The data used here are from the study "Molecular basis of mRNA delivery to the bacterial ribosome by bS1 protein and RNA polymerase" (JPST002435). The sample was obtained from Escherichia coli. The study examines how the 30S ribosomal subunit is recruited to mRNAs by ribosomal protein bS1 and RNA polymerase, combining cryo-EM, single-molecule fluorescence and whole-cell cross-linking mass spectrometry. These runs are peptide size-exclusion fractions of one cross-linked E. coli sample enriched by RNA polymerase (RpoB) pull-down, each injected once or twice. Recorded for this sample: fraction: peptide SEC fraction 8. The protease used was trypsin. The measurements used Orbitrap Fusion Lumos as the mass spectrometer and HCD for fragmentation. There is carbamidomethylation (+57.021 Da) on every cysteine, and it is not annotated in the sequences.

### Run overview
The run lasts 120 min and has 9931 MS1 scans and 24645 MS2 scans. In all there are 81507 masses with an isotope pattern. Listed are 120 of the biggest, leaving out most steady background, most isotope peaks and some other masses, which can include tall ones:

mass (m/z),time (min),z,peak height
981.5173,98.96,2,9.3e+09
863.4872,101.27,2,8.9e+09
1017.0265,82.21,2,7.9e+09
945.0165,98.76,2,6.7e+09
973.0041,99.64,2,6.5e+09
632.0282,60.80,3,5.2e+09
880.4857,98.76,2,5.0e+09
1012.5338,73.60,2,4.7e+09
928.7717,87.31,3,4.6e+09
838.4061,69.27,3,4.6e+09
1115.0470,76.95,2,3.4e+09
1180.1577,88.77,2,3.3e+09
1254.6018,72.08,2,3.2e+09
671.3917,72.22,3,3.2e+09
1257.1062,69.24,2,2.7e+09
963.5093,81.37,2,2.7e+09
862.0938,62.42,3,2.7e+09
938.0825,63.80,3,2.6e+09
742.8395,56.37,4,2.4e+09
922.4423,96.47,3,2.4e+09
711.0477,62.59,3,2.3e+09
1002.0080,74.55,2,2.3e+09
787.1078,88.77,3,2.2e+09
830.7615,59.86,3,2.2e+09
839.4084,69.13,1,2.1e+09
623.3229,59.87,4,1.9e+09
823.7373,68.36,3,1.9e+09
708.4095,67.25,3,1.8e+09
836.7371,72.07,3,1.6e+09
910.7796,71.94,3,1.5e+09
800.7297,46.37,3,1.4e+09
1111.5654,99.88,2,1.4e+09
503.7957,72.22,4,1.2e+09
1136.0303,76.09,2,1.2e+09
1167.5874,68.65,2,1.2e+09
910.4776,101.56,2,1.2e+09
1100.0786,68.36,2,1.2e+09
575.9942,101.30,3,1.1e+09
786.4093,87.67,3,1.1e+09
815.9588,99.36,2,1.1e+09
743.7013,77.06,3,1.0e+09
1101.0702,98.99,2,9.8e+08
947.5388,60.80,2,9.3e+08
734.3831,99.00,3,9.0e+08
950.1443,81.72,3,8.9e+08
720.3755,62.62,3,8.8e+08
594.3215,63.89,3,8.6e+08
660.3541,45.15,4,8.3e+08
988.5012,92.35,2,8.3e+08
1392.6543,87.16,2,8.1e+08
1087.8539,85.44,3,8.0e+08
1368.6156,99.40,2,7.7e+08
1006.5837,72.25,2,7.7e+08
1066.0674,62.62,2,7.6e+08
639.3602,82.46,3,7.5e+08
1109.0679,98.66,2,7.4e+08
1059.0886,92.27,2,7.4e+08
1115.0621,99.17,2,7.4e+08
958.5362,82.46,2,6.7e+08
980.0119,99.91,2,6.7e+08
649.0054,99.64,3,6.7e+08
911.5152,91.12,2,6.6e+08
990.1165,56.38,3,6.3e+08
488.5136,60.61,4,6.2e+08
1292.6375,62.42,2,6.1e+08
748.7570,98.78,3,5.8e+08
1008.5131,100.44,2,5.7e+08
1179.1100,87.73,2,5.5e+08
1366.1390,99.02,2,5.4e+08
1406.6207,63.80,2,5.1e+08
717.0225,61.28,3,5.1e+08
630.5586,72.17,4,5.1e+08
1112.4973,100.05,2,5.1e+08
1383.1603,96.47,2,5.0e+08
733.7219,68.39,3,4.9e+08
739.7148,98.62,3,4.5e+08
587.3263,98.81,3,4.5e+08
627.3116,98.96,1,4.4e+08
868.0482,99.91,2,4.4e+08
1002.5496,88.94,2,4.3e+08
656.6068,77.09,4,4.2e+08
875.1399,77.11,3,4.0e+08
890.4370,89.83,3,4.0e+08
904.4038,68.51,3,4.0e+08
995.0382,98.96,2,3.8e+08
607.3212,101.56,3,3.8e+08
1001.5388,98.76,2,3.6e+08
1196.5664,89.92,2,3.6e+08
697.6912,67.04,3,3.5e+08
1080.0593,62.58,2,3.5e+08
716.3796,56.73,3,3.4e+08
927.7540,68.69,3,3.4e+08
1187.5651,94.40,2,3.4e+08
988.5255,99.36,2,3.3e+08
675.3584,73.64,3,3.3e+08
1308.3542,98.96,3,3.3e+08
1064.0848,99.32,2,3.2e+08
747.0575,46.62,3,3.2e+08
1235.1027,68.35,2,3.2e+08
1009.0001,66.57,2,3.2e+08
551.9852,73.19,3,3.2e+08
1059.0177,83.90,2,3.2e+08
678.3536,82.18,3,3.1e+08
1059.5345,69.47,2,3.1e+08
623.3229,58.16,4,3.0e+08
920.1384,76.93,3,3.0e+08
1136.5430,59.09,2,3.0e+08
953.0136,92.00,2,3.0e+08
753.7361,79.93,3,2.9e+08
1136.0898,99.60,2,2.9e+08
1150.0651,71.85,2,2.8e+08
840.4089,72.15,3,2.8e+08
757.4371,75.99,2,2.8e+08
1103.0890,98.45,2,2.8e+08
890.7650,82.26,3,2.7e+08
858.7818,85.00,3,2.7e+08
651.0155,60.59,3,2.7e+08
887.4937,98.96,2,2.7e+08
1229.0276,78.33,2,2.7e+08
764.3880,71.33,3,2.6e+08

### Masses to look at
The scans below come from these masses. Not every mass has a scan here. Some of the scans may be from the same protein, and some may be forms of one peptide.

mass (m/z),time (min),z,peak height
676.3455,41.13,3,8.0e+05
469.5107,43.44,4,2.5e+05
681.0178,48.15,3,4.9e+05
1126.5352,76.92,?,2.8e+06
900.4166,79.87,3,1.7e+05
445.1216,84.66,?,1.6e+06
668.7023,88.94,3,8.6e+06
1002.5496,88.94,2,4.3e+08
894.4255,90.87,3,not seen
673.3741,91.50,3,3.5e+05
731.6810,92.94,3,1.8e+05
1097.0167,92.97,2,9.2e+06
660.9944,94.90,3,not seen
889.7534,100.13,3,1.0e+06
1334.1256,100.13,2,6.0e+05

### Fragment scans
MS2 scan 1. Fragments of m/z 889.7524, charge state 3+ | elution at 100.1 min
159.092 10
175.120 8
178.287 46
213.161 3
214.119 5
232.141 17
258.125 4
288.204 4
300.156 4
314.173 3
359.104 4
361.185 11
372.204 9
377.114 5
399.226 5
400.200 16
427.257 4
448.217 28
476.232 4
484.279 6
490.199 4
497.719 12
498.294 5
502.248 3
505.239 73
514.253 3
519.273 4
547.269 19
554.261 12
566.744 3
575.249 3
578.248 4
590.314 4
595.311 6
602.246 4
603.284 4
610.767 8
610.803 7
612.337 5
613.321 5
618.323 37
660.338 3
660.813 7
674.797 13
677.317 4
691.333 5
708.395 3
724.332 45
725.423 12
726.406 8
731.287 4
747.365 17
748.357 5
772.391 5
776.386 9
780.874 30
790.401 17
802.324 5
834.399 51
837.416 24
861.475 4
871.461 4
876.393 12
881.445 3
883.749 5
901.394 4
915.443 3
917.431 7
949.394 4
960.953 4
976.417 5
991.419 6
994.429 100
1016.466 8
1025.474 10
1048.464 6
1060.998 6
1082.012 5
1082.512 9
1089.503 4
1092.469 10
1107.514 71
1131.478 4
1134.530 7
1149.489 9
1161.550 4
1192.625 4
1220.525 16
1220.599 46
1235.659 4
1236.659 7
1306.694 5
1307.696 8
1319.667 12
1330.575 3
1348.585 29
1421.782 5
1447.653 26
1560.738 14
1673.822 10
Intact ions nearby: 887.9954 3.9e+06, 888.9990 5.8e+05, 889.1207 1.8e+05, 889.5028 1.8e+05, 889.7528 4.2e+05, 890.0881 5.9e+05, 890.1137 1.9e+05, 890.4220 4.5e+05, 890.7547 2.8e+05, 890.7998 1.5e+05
Annotation:
159.092  immonium W
175.120  y1
213.161  VL internal
214.119  b3
232.141  y2
258.125  AW internal
300.156  EIG internal
359.104  CSE-H2O internal
361.185  y3
372.204  a4
377.114  CSE internal
400.200  b4
448.217  y4
476.232  AAWF internal
490.199  LCSE internal
497.719  y9²⁺
505.239  y5
519.273  a5
547.269  b5
554.261  y10²⁺
610.803  y11²⁺
618.323  y6
660.338  y12²⁺
747.365  y7
834.399  y8
876.393  b8
883.749  p-H2O³⁺
960.953  y18²⁺
976.417  y9-H2O
991.419  b9
994.429  y9
1016.466  y19-H2O²⁺
1025.474  y19²⁺
1060.998  y20²⁺
1089.503  y10-H2O
1092.469  b10
1107.514  y10
1131.478  b11-H2O
1134.530  y21²⁺
1149.489  b11
1220.525  b12
1220.599  y11
1319.667  y12
1330.575  b13-H2O
1348.585  b13
1447.653  b14
1560.738  b15
1673.822  b16
Rank 1: AAAWFAEEDTGAQVLLCSEIGSEGR (firm, 99%)
From: RNA polymerase-associated protein RapA (rapA, P60241)

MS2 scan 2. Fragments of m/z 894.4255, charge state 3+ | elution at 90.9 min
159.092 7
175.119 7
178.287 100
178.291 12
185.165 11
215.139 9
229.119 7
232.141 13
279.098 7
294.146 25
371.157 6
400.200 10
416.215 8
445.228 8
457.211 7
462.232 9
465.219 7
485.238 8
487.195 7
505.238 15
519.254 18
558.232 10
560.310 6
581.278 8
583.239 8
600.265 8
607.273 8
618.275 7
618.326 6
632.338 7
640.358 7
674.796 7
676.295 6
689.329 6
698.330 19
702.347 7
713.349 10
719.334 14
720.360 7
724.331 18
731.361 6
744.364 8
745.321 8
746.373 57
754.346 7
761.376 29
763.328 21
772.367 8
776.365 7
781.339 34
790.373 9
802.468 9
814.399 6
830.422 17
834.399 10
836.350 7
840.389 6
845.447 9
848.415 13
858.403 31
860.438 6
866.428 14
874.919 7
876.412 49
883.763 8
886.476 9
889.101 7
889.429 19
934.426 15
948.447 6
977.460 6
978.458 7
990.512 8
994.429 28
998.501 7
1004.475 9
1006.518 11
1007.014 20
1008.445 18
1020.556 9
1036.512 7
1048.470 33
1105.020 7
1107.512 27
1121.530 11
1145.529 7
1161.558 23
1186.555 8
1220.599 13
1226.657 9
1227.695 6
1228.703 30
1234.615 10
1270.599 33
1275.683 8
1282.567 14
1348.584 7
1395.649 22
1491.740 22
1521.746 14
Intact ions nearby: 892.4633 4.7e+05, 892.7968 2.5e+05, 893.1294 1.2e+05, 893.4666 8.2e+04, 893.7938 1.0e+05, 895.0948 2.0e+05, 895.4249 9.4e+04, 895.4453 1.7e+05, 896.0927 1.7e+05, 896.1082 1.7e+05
Annotation:
159.092  immonium W
175.119  y1
232.141  y2
400.200  b4
462.232  y4
519.254  y5
632.338  y6
761.376  y7
848.415  y8
1008.445  y9
1121.530  y10
1234.615  y11
1348.584  b13
Rank 1: AAAWFAEEDTGAQVLLCSEIGSE(+14.02)GR (speculative, 35%)
From: RNA polymerase-associated protein RapA (rapA, P60241), if the peptide is right

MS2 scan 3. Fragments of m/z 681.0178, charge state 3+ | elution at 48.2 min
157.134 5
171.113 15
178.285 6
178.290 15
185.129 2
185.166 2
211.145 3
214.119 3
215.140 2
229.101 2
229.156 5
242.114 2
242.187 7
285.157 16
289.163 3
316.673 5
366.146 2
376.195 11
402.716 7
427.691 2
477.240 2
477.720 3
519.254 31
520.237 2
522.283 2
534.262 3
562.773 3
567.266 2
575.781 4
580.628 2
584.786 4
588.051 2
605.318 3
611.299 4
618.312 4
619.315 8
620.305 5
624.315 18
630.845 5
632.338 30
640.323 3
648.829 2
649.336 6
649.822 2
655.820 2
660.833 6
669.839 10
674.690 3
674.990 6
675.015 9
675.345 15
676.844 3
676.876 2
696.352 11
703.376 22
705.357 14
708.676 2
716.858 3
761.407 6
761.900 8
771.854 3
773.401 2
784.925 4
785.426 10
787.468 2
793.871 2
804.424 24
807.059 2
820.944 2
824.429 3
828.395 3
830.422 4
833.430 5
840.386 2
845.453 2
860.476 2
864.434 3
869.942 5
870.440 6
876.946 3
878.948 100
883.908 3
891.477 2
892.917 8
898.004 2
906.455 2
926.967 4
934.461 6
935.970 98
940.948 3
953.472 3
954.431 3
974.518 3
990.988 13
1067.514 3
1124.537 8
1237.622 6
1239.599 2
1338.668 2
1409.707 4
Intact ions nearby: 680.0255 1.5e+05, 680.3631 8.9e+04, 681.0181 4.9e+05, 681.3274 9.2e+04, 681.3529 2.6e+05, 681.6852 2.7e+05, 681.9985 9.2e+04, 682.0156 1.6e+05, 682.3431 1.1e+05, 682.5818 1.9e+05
Annotation:
157.134  AI-CO internal
171.113  b2
185.129  AI internal
214.119  VN internal
215.140  LT internal
285.157  b3
289.163  y2
316.673  y5²⁺
376.195  y3
402.716  y7²⁺
519.254  y4
562.773  b10²⁺
619.315  b11²⁺
624.315  y16³⁺
632.338  y5
660.833  b12-H2O²⁺
669.839  b12²⁺
675.015  p-H2O³⁺
675.345  p-NH3³⁺
696.352  b13-H2O²⁺
703.376  y6
705.357  b13²⁺
716.858  y12²⁺
761.900  b14²⁺
773.401  y13²⁺
804.424  y7
824.429  b15-H2O²⁺
830.422  y14²⁺
833.430  b15²⁺
869.942  y15-H2O²⁺
870.440  y15-NH3²⁺
876.946  b16²⁺
878.948  y15²⁺
926.967  y16-H2O²⁺
935.970  y16²⁺
1124.537  b10
1237.622  b11
1338.668  b12
1409.707  b13
Rank 1: AVNPNIRDDELTAIE(+14.02)SNR (good, 90%)
From: RNA polymerase-associated protein RapA (rapA, P60241)

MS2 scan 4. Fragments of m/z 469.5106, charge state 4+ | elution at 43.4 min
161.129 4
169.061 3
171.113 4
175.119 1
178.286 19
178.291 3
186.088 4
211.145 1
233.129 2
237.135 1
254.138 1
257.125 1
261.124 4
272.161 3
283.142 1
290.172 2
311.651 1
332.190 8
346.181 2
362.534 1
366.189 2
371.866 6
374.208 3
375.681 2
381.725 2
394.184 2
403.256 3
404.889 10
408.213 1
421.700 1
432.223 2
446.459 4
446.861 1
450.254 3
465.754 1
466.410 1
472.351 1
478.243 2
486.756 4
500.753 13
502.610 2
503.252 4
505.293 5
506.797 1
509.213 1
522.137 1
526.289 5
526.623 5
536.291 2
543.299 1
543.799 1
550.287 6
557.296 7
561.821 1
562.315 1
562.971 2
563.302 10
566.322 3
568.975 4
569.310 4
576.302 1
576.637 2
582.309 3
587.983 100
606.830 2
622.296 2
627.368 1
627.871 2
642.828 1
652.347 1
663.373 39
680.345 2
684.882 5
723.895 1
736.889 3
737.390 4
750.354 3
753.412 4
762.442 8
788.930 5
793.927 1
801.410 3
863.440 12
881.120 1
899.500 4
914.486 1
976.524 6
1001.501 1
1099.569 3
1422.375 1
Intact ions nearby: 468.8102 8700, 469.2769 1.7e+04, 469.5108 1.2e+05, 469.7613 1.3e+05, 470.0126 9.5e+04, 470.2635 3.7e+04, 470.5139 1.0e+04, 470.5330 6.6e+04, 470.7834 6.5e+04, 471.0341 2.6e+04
Annotation:
171.113  b2
186.088  GQ internal
233.129  PY-CO internal
237.135  HV internal
254.138  b5²⁺
257.125  GQA internal
261.124  PY internal
272.161  y2-H2O
290.172  y2
311.651  b6²⁺
332.190  y5²⁺
371.866  b10³⁺
374.208  PYL internal
381.725  y6²⁺
394.184  GQAH internal
403.256  y3
404.889  b11³⁺
432.223  b8²⁺
450.254  y7²⁺
502.610  y12³⁺
506.797  y8²⁺
526.289  y13³⁺
526.623  y13³⁺ iso1
557.296  b10²⁺
561.821  y9-H2O²⁺
562.315  y9-NH3²⁺
566.322  y4
568.975  y14³⁺
569.310  y14³⁺ iso1
587.983  y15³⁺
606.830  b11²⁺
622.296  b6
627.368  y10²⁺
663.373  y5
684.882  y11²⁺
736.889  b13²⁺
737.390  b13²⁺ iso1
753.412  y12²⁺
762.442  y6
788.930  y13²⁺
863.440  b8
899.500  y7
976.524  b9
Rank 1: IGQAHDIQIHVPYLE(+14.02)K (fair, 80%); or IGQAHDIQIHVPYLEK(+14.02) (speculative, 10%)
Same sequence; the site is what is uncertain.
From: RNA polymerase-associated protein RapA (rapA, P60241)

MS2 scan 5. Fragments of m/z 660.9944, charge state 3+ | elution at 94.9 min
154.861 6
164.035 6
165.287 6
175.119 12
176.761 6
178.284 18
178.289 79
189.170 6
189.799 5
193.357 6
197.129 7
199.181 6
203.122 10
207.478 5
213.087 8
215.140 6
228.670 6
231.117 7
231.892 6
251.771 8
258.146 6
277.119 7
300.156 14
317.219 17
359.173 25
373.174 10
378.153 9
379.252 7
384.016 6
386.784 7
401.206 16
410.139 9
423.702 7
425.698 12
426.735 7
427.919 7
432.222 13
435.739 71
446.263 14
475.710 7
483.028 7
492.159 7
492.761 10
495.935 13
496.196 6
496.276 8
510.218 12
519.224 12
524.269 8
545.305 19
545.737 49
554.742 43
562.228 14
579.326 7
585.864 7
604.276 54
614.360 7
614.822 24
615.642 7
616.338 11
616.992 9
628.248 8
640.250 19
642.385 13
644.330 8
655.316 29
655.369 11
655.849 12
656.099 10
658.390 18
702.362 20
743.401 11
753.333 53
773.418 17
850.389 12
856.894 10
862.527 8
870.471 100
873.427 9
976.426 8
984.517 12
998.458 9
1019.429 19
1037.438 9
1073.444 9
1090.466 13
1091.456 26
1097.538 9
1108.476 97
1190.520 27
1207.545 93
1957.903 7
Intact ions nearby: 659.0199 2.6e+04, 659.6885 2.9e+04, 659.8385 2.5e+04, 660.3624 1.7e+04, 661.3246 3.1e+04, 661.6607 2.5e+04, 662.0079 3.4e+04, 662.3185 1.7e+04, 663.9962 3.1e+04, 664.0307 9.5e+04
Annotation:
175.119  y1
203.122  a2
231.117  b2
359.173  PFN internal
378.153  b3
410.139  M(+15.99)FD internal
426.735  y7-H2O²⁺
432.222  y3
435.739  y7²⁺
492.761  y8²⁺
545.305  y4
614.822  y10²⁺
640.250  b5
655.316  p-NH3³⁺
658.390  y5
753.333  b6
773.418  y6
850.389  b7
870.471  y7
984.517  y8
Rank 1: MVM(+15.99)FDLPFNPDLLEQR (good, 95%)
From: RNA polymerase-associated protein RapA (rapA, P60241)

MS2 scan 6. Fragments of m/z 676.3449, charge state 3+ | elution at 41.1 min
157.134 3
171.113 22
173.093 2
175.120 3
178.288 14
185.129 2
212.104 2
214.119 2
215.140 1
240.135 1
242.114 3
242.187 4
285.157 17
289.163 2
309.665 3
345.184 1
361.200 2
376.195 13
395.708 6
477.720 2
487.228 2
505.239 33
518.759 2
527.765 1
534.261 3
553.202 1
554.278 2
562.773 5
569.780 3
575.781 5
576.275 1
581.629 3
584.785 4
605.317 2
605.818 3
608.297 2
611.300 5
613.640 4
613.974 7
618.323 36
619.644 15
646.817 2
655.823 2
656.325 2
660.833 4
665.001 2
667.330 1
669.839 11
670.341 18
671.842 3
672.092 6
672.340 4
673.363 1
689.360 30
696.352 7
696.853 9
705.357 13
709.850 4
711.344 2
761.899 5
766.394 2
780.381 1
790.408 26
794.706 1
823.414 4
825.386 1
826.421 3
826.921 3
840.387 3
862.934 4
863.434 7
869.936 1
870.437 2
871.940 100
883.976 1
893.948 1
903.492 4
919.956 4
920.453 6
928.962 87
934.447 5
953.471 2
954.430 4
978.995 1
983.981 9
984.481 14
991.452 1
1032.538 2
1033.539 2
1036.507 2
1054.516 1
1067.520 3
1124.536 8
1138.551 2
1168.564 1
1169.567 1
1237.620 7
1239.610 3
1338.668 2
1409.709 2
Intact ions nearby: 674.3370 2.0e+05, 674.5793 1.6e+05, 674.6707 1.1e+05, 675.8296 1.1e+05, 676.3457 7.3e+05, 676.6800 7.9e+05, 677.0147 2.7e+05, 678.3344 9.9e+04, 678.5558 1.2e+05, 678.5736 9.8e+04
Relative to scan 3, this peptide measures about 14.02 Da lighter. Shared peaks include that scan's b11, b12, b12²⁺, b13, b13²⁺, b14²⁺, y2 and y3. Shifted by that mass, divided by the ion's charge: that scan's b15²⁺ to 826.421, b16²⁺ to 869.936, y4 to 505.239, y5 to 618.323, y5²⁺ to 309.665.
Annotation:
157.134  AI-CO internal
171.113  b2
173.093  TA internal
175.120  y1
185.129  AI internal
212.104  NP internal
214.119  VN internal
215.140  LT internal
285.157  b3
289.163  y2
309.665  y5²⁺
345.184  y6²⁺
376.195  y3
395.708  y7²⁺
487.228  y4-H2O
505.239  y4
562.773  b10²⁺
581.629  y15³⁺
618.323  y5
619.644  y16³⁺
660.833  b12-H2O²⁺
669.839  b12²⁺
670.341  p-H2O³⁺
672.340  y6-NH3
689.360  y6
696.352  b13-H2O²⁺
696.853  b13-H2O²⁺ iso1
705.357  b13²⁺
709.850  y12²⁺
711.344  PNIRDD internal
761.899  b14²⁺
766.394  y13²⁺
790.408  y7
823.414  y14²⁺
826.421  b15²⁺
826.921  b15²⁺ iso1
862.934  y15-H2O²⁺
863.434  b8-NH3
869.936  b16²⁺
870.437  b16²⁺ iso1
871.940  y15²⁺
903.492  y8
919.956  y16-H2O²⁺
920.453  y16-NH3²⁺
928.962  y16²⁺
1032.538  y9
1033.539  y9 iso1
1124.536  b10
1237.620  b11
1338.668  b12
1409.709  b13
Rank 1: AVNPNIRDDELTAIESNR (firm, 99%)
From: RNA polymerase-associated protein RapA (rapA, P60241)

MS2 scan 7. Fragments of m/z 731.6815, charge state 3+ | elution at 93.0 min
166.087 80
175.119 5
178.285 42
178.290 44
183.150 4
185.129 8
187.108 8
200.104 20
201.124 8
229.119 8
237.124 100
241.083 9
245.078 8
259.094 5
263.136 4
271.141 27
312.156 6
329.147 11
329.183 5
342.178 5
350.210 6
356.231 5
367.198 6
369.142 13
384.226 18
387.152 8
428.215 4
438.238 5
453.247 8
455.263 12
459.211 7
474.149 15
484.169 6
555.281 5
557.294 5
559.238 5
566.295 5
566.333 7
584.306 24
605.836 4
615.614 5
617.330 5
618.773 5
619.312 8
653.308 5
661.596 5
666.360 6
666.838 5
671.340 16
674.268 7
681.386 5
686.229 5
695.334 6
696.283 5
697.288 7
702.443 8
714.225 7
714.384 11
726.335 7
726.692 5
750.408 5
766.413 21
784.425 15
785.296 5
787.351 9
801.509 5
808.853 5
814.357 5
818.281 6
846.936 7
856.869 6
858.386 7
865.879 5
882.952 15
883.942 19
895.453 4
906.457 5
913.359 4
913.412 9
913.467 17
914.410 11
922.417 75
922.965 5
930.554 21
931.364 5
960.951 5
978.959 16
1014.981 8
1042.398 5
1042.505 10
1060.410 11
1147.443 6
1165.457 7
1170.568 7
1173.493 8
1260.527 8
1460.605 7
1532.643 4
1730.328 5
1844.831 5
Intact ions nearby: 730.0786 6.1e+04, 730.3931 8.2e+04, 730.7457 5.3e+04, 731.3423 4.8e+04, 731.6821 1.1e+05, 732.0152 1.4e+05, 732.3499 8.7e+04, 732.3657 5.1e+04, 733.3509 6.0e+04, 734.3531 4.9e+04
Annotation:
166.087  y1
200.104  b2
237.124  y2
271.141  b3
329.183  TNL internal
350.210  y3
356.231  a4
367.198  b4-NH3
369.142  EEQ-H2O internal
384.226  b4
387.152  EEQ internal
438.238  b5-NH3
455.263  b5
459.211  ESIE internal
474.149  QDDD internal
566.295  b6-H2O
584.306  b6
671.340  b7
766.413  b8-H2O
784.425  b8
895.453  b9-H2O
913.467  b9
1042.505  b10
1170.568  b11
Rank 1: AQALAESIEEQDDDTNLIAF (firm, 99%)
From: RNA polymerase-associated protein RapA (rapA, P60241)

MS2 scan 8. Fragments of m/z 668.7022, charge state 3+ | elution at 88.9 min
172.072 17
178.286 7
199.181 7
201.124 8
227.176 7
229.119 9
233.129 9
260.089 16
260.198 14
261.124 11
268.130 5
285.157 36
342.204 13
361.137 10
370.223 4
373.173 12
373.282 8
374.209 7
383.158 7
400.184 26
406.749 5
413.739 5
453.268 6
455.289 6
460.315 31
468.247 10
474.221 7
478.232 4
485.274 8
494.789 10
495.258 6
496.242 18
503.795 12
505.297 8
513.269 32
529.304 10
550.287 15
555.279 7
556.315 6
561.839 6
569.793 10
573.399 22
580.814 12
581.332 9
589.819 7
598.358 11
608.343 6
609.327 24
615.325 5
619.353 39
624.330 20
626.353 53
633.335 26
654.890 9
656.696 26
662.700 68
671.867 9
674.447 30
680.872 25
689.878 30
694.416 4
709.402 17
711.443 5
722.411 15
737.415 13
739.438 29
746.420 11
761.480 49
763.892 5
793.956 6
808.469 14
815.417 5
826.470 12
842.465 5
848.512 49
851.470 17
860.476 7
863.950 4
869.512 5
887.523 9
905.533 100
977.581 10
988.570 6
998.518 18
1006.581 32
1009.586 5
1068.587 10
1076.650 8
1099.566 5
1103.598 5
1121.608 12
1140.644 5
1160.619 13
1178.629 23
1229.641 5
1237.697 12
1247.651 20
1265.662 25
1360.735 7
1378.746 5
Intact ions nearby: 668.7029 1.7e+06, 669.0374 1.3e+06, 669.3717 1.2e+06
Annotation:
172.072  b2
199.181  LI-CO internal
201.124  LS internal
227.176  LI internal
229.119  LD internal
260.089  SGD internal
260.198  y2
268.130  b3-NH3
285.157  b3
342.204  LDL internal
361.137  SGDT internal
373.173  LSGD internal
373.282  y3
383.158  b4-NH3
400.184  b4
453.268  y9²⁺
455.289  LDLI internal
460.315  y4
485.274  a5
494.789  y10-H2O²⁺
495.258  b5-H2O
496.242  b5-NH3
503.795  y10²⁺
513.269  b5
573.399  y5
580.814  y12-H2O²⁺
589.819  y12²⁺
598.358  a6
608.343  b6-H2O
609.327  b6-NH3
624.330  y13-H2O²⁺
626.353  b6
633.335  y13²⁺
662.700  p-H2O³⁺
674.447  y6
680.872  y14-H2O²⁺
689.878  y14²⁺
711.443  a7
722.411  b7-NH3
737.415  y15-H2O²⁺
739.438  b7
746.420  y15²⁺
761.480  y7
793.956  y16-H2O²⁺
826.470  b8
848.512  y8
851.470  y17-H2O²⁺
860.476  y17²⁺
887.523  y9-H2O
905.533  y9
988.570  y10-H2O
998.518  b10
1006.581  y10
1099.566  b11
1103.598  y11-H2O
1121.608  y11
1160.619  y12-H2O
1178.629  y12
1247.651  y13-H2O
1265.662  y13
1360.735  y14-H2O
1378.746  y14
Rank 1: NGLDLILSGDTGSSTISLLK (firm, 99%)
From: RNA polymerase-associated protein RapA (rapA, P60241)

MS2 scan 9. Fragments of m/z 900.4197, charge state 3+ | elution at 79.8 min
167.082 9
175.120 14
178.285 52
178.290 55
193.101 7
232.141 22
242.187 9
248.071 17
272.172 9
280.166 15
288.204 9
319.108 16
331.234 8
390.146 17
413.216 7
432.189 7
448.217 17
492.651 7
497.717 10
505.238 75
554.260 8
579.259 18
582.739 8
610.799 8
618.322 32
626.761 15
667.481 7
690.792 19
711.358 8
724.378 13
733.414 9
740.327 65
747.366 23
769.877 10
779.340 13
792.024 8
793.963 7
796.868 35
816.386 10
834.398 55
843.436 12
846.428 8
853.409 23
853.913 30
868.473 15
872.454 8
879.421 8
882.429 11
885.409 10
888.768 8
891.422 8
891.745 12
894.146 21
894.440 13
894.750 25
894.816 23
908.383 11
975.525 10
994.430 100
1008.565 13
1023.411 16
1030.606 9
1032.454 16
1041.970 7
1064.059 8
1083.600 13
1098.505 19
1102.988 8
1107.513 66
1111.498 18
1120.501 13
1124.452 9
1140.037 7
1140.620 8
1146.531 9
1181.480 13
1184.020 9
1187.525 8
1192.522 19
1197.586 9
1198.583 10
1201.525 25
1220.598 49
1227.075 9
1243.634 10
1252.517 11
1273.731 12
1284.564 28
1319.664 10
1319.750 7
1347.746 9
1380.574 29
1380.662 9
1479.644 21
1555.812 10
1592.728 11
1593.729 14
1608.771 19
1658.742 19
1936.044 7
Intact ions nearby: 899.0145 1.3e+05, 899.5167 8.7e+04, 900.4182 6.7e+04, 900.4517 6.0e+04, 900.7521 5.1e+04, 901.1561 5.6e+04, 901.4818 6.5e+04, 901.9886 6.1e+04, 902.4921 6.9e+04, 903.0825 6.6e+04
Against scan 1, this peptide measures about 32.00 Da heavier. Recurring here: scan 1's y8, y9, y9²⁺, y10, y10²⁺, y11, y11²⁺ and y12. Shifted by that mass: scan 1's b5 to 579.259, b8 to 908.383, b9 to 1023.411, b10 to 1124.452, b11 to 1181.480.
Annotation:
175.120  y1
232.141  y2
248.071  CS internal
432.189  b4
448.217  y4
497.717  y9²⁺
505.238  y5
554.260  y10²⁺
579.259  b5
610.799  y11²⁺
618.322  y6
747.366  y7
779.340  b7
816.386  y8-H2O
834.398  y8
908.383  b8
994.430  y9
1023.411  b9
1107.513  y10
1124.452  b10
1181.480  b11
1220.598  y11
1252.517  b12
1319.664  y12
1380.574  b13
1479.644  b14
1592.728  b15
1593.729  b15 iso1
Rank 1: AAAW(+31.99)FAEEDTGAQVLLCSEIGSEGR (good, 85%)
From: RNA polymerase-associated protein RapA (rapA, P60241)

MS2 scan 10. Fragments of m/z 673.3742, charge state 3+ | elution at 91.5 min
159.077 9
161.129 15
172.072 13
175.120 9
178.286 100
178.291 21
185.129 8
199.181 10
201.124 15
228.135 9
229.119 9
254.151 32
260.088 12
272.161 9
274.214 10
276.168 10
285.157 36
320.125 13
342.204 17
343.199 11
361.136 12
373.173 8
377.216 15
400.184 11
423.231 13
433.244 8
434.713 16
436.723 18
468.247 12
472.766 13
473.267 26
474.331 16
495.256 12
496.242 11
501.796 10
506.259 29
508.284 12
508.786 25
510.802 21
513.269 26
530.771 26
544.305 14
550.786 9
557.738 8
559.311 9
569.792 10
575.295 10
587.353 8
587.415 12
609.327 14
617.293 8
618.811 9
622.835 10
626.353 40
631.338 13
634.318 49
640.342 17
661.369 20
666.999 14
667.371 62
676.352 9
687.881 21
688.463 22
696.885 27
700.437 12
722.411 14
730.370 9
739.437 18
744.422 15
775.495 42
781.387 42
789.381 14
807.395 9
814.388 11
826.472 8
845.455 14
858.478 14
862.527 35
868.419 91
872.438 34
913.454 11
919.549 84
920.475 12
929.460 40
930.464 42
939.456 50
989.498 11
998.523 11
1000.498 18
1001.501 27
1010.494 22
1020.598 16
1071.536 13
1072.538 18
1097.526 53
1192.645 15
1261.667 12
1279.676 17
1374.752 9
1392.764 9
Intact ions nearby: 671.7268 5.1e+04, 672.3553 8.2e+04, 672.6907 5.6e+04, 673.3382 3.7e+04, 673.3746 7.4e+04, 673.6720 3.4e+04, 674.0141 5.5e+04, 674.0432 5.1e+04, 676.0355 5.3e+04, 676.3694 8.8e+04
Annotation: no assignments
Rank 1: no reliable match

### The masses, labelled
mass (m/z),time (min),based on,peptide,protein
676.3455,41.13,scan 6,AVNPNIRDDELTAIESNR,rapA
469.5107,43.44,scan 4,IGQAHDIQIHVPYLE(+14.02)K (site uncertain),rapA
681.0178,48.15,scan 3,AVNPNIRDDELTAIE(+14.02)SNR,rapA
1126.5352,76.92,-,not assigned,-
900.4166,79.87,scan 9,AAAW(+31.99)FAEEDTGAQVLLCSEIGSEGR,rapA
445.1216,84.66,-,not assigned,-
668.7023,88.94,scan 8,NGLDLILSGDTGSSTISLLK,rapA
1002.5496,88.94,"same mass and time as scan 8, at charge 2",NGLDLILSGDTGSSTISLLK,rapA
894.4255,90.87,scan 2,AAAWFAEEDTGAQVLLCSEIGSE(+14.02)GR (only a guess),"rapA, if the peptide is right"
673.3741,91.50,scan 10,not assigned,-
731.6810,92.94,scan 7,AQALAESIEEQDDDTNLIAF,rapA
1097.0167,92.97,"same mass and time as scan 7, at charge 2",AQALAESIEEQDDDTNLIAF,rapA
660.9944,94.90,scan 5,MVM(+15.99)FDLPFNPDLLEQR,rapA
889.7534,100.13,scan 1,AAAWFAEEDTGAQVLLCSEIGSEGR,rapA
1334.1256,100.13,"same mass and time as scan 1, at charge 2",AAAWFAEEDTGAQVLLCSEIGSEGR,rapA

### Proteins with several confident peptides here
- Scans 1, 3, 4, 5, 6, 7, 8 and 9: 6 peptides of RNA polymerase-associated protein RapA (rapA, P60241). These scans cover residues 546-570, 578-593, 600-615, 699-718, 786-805 and 926-943 of its 968 residues. Scan 2 may belong here too.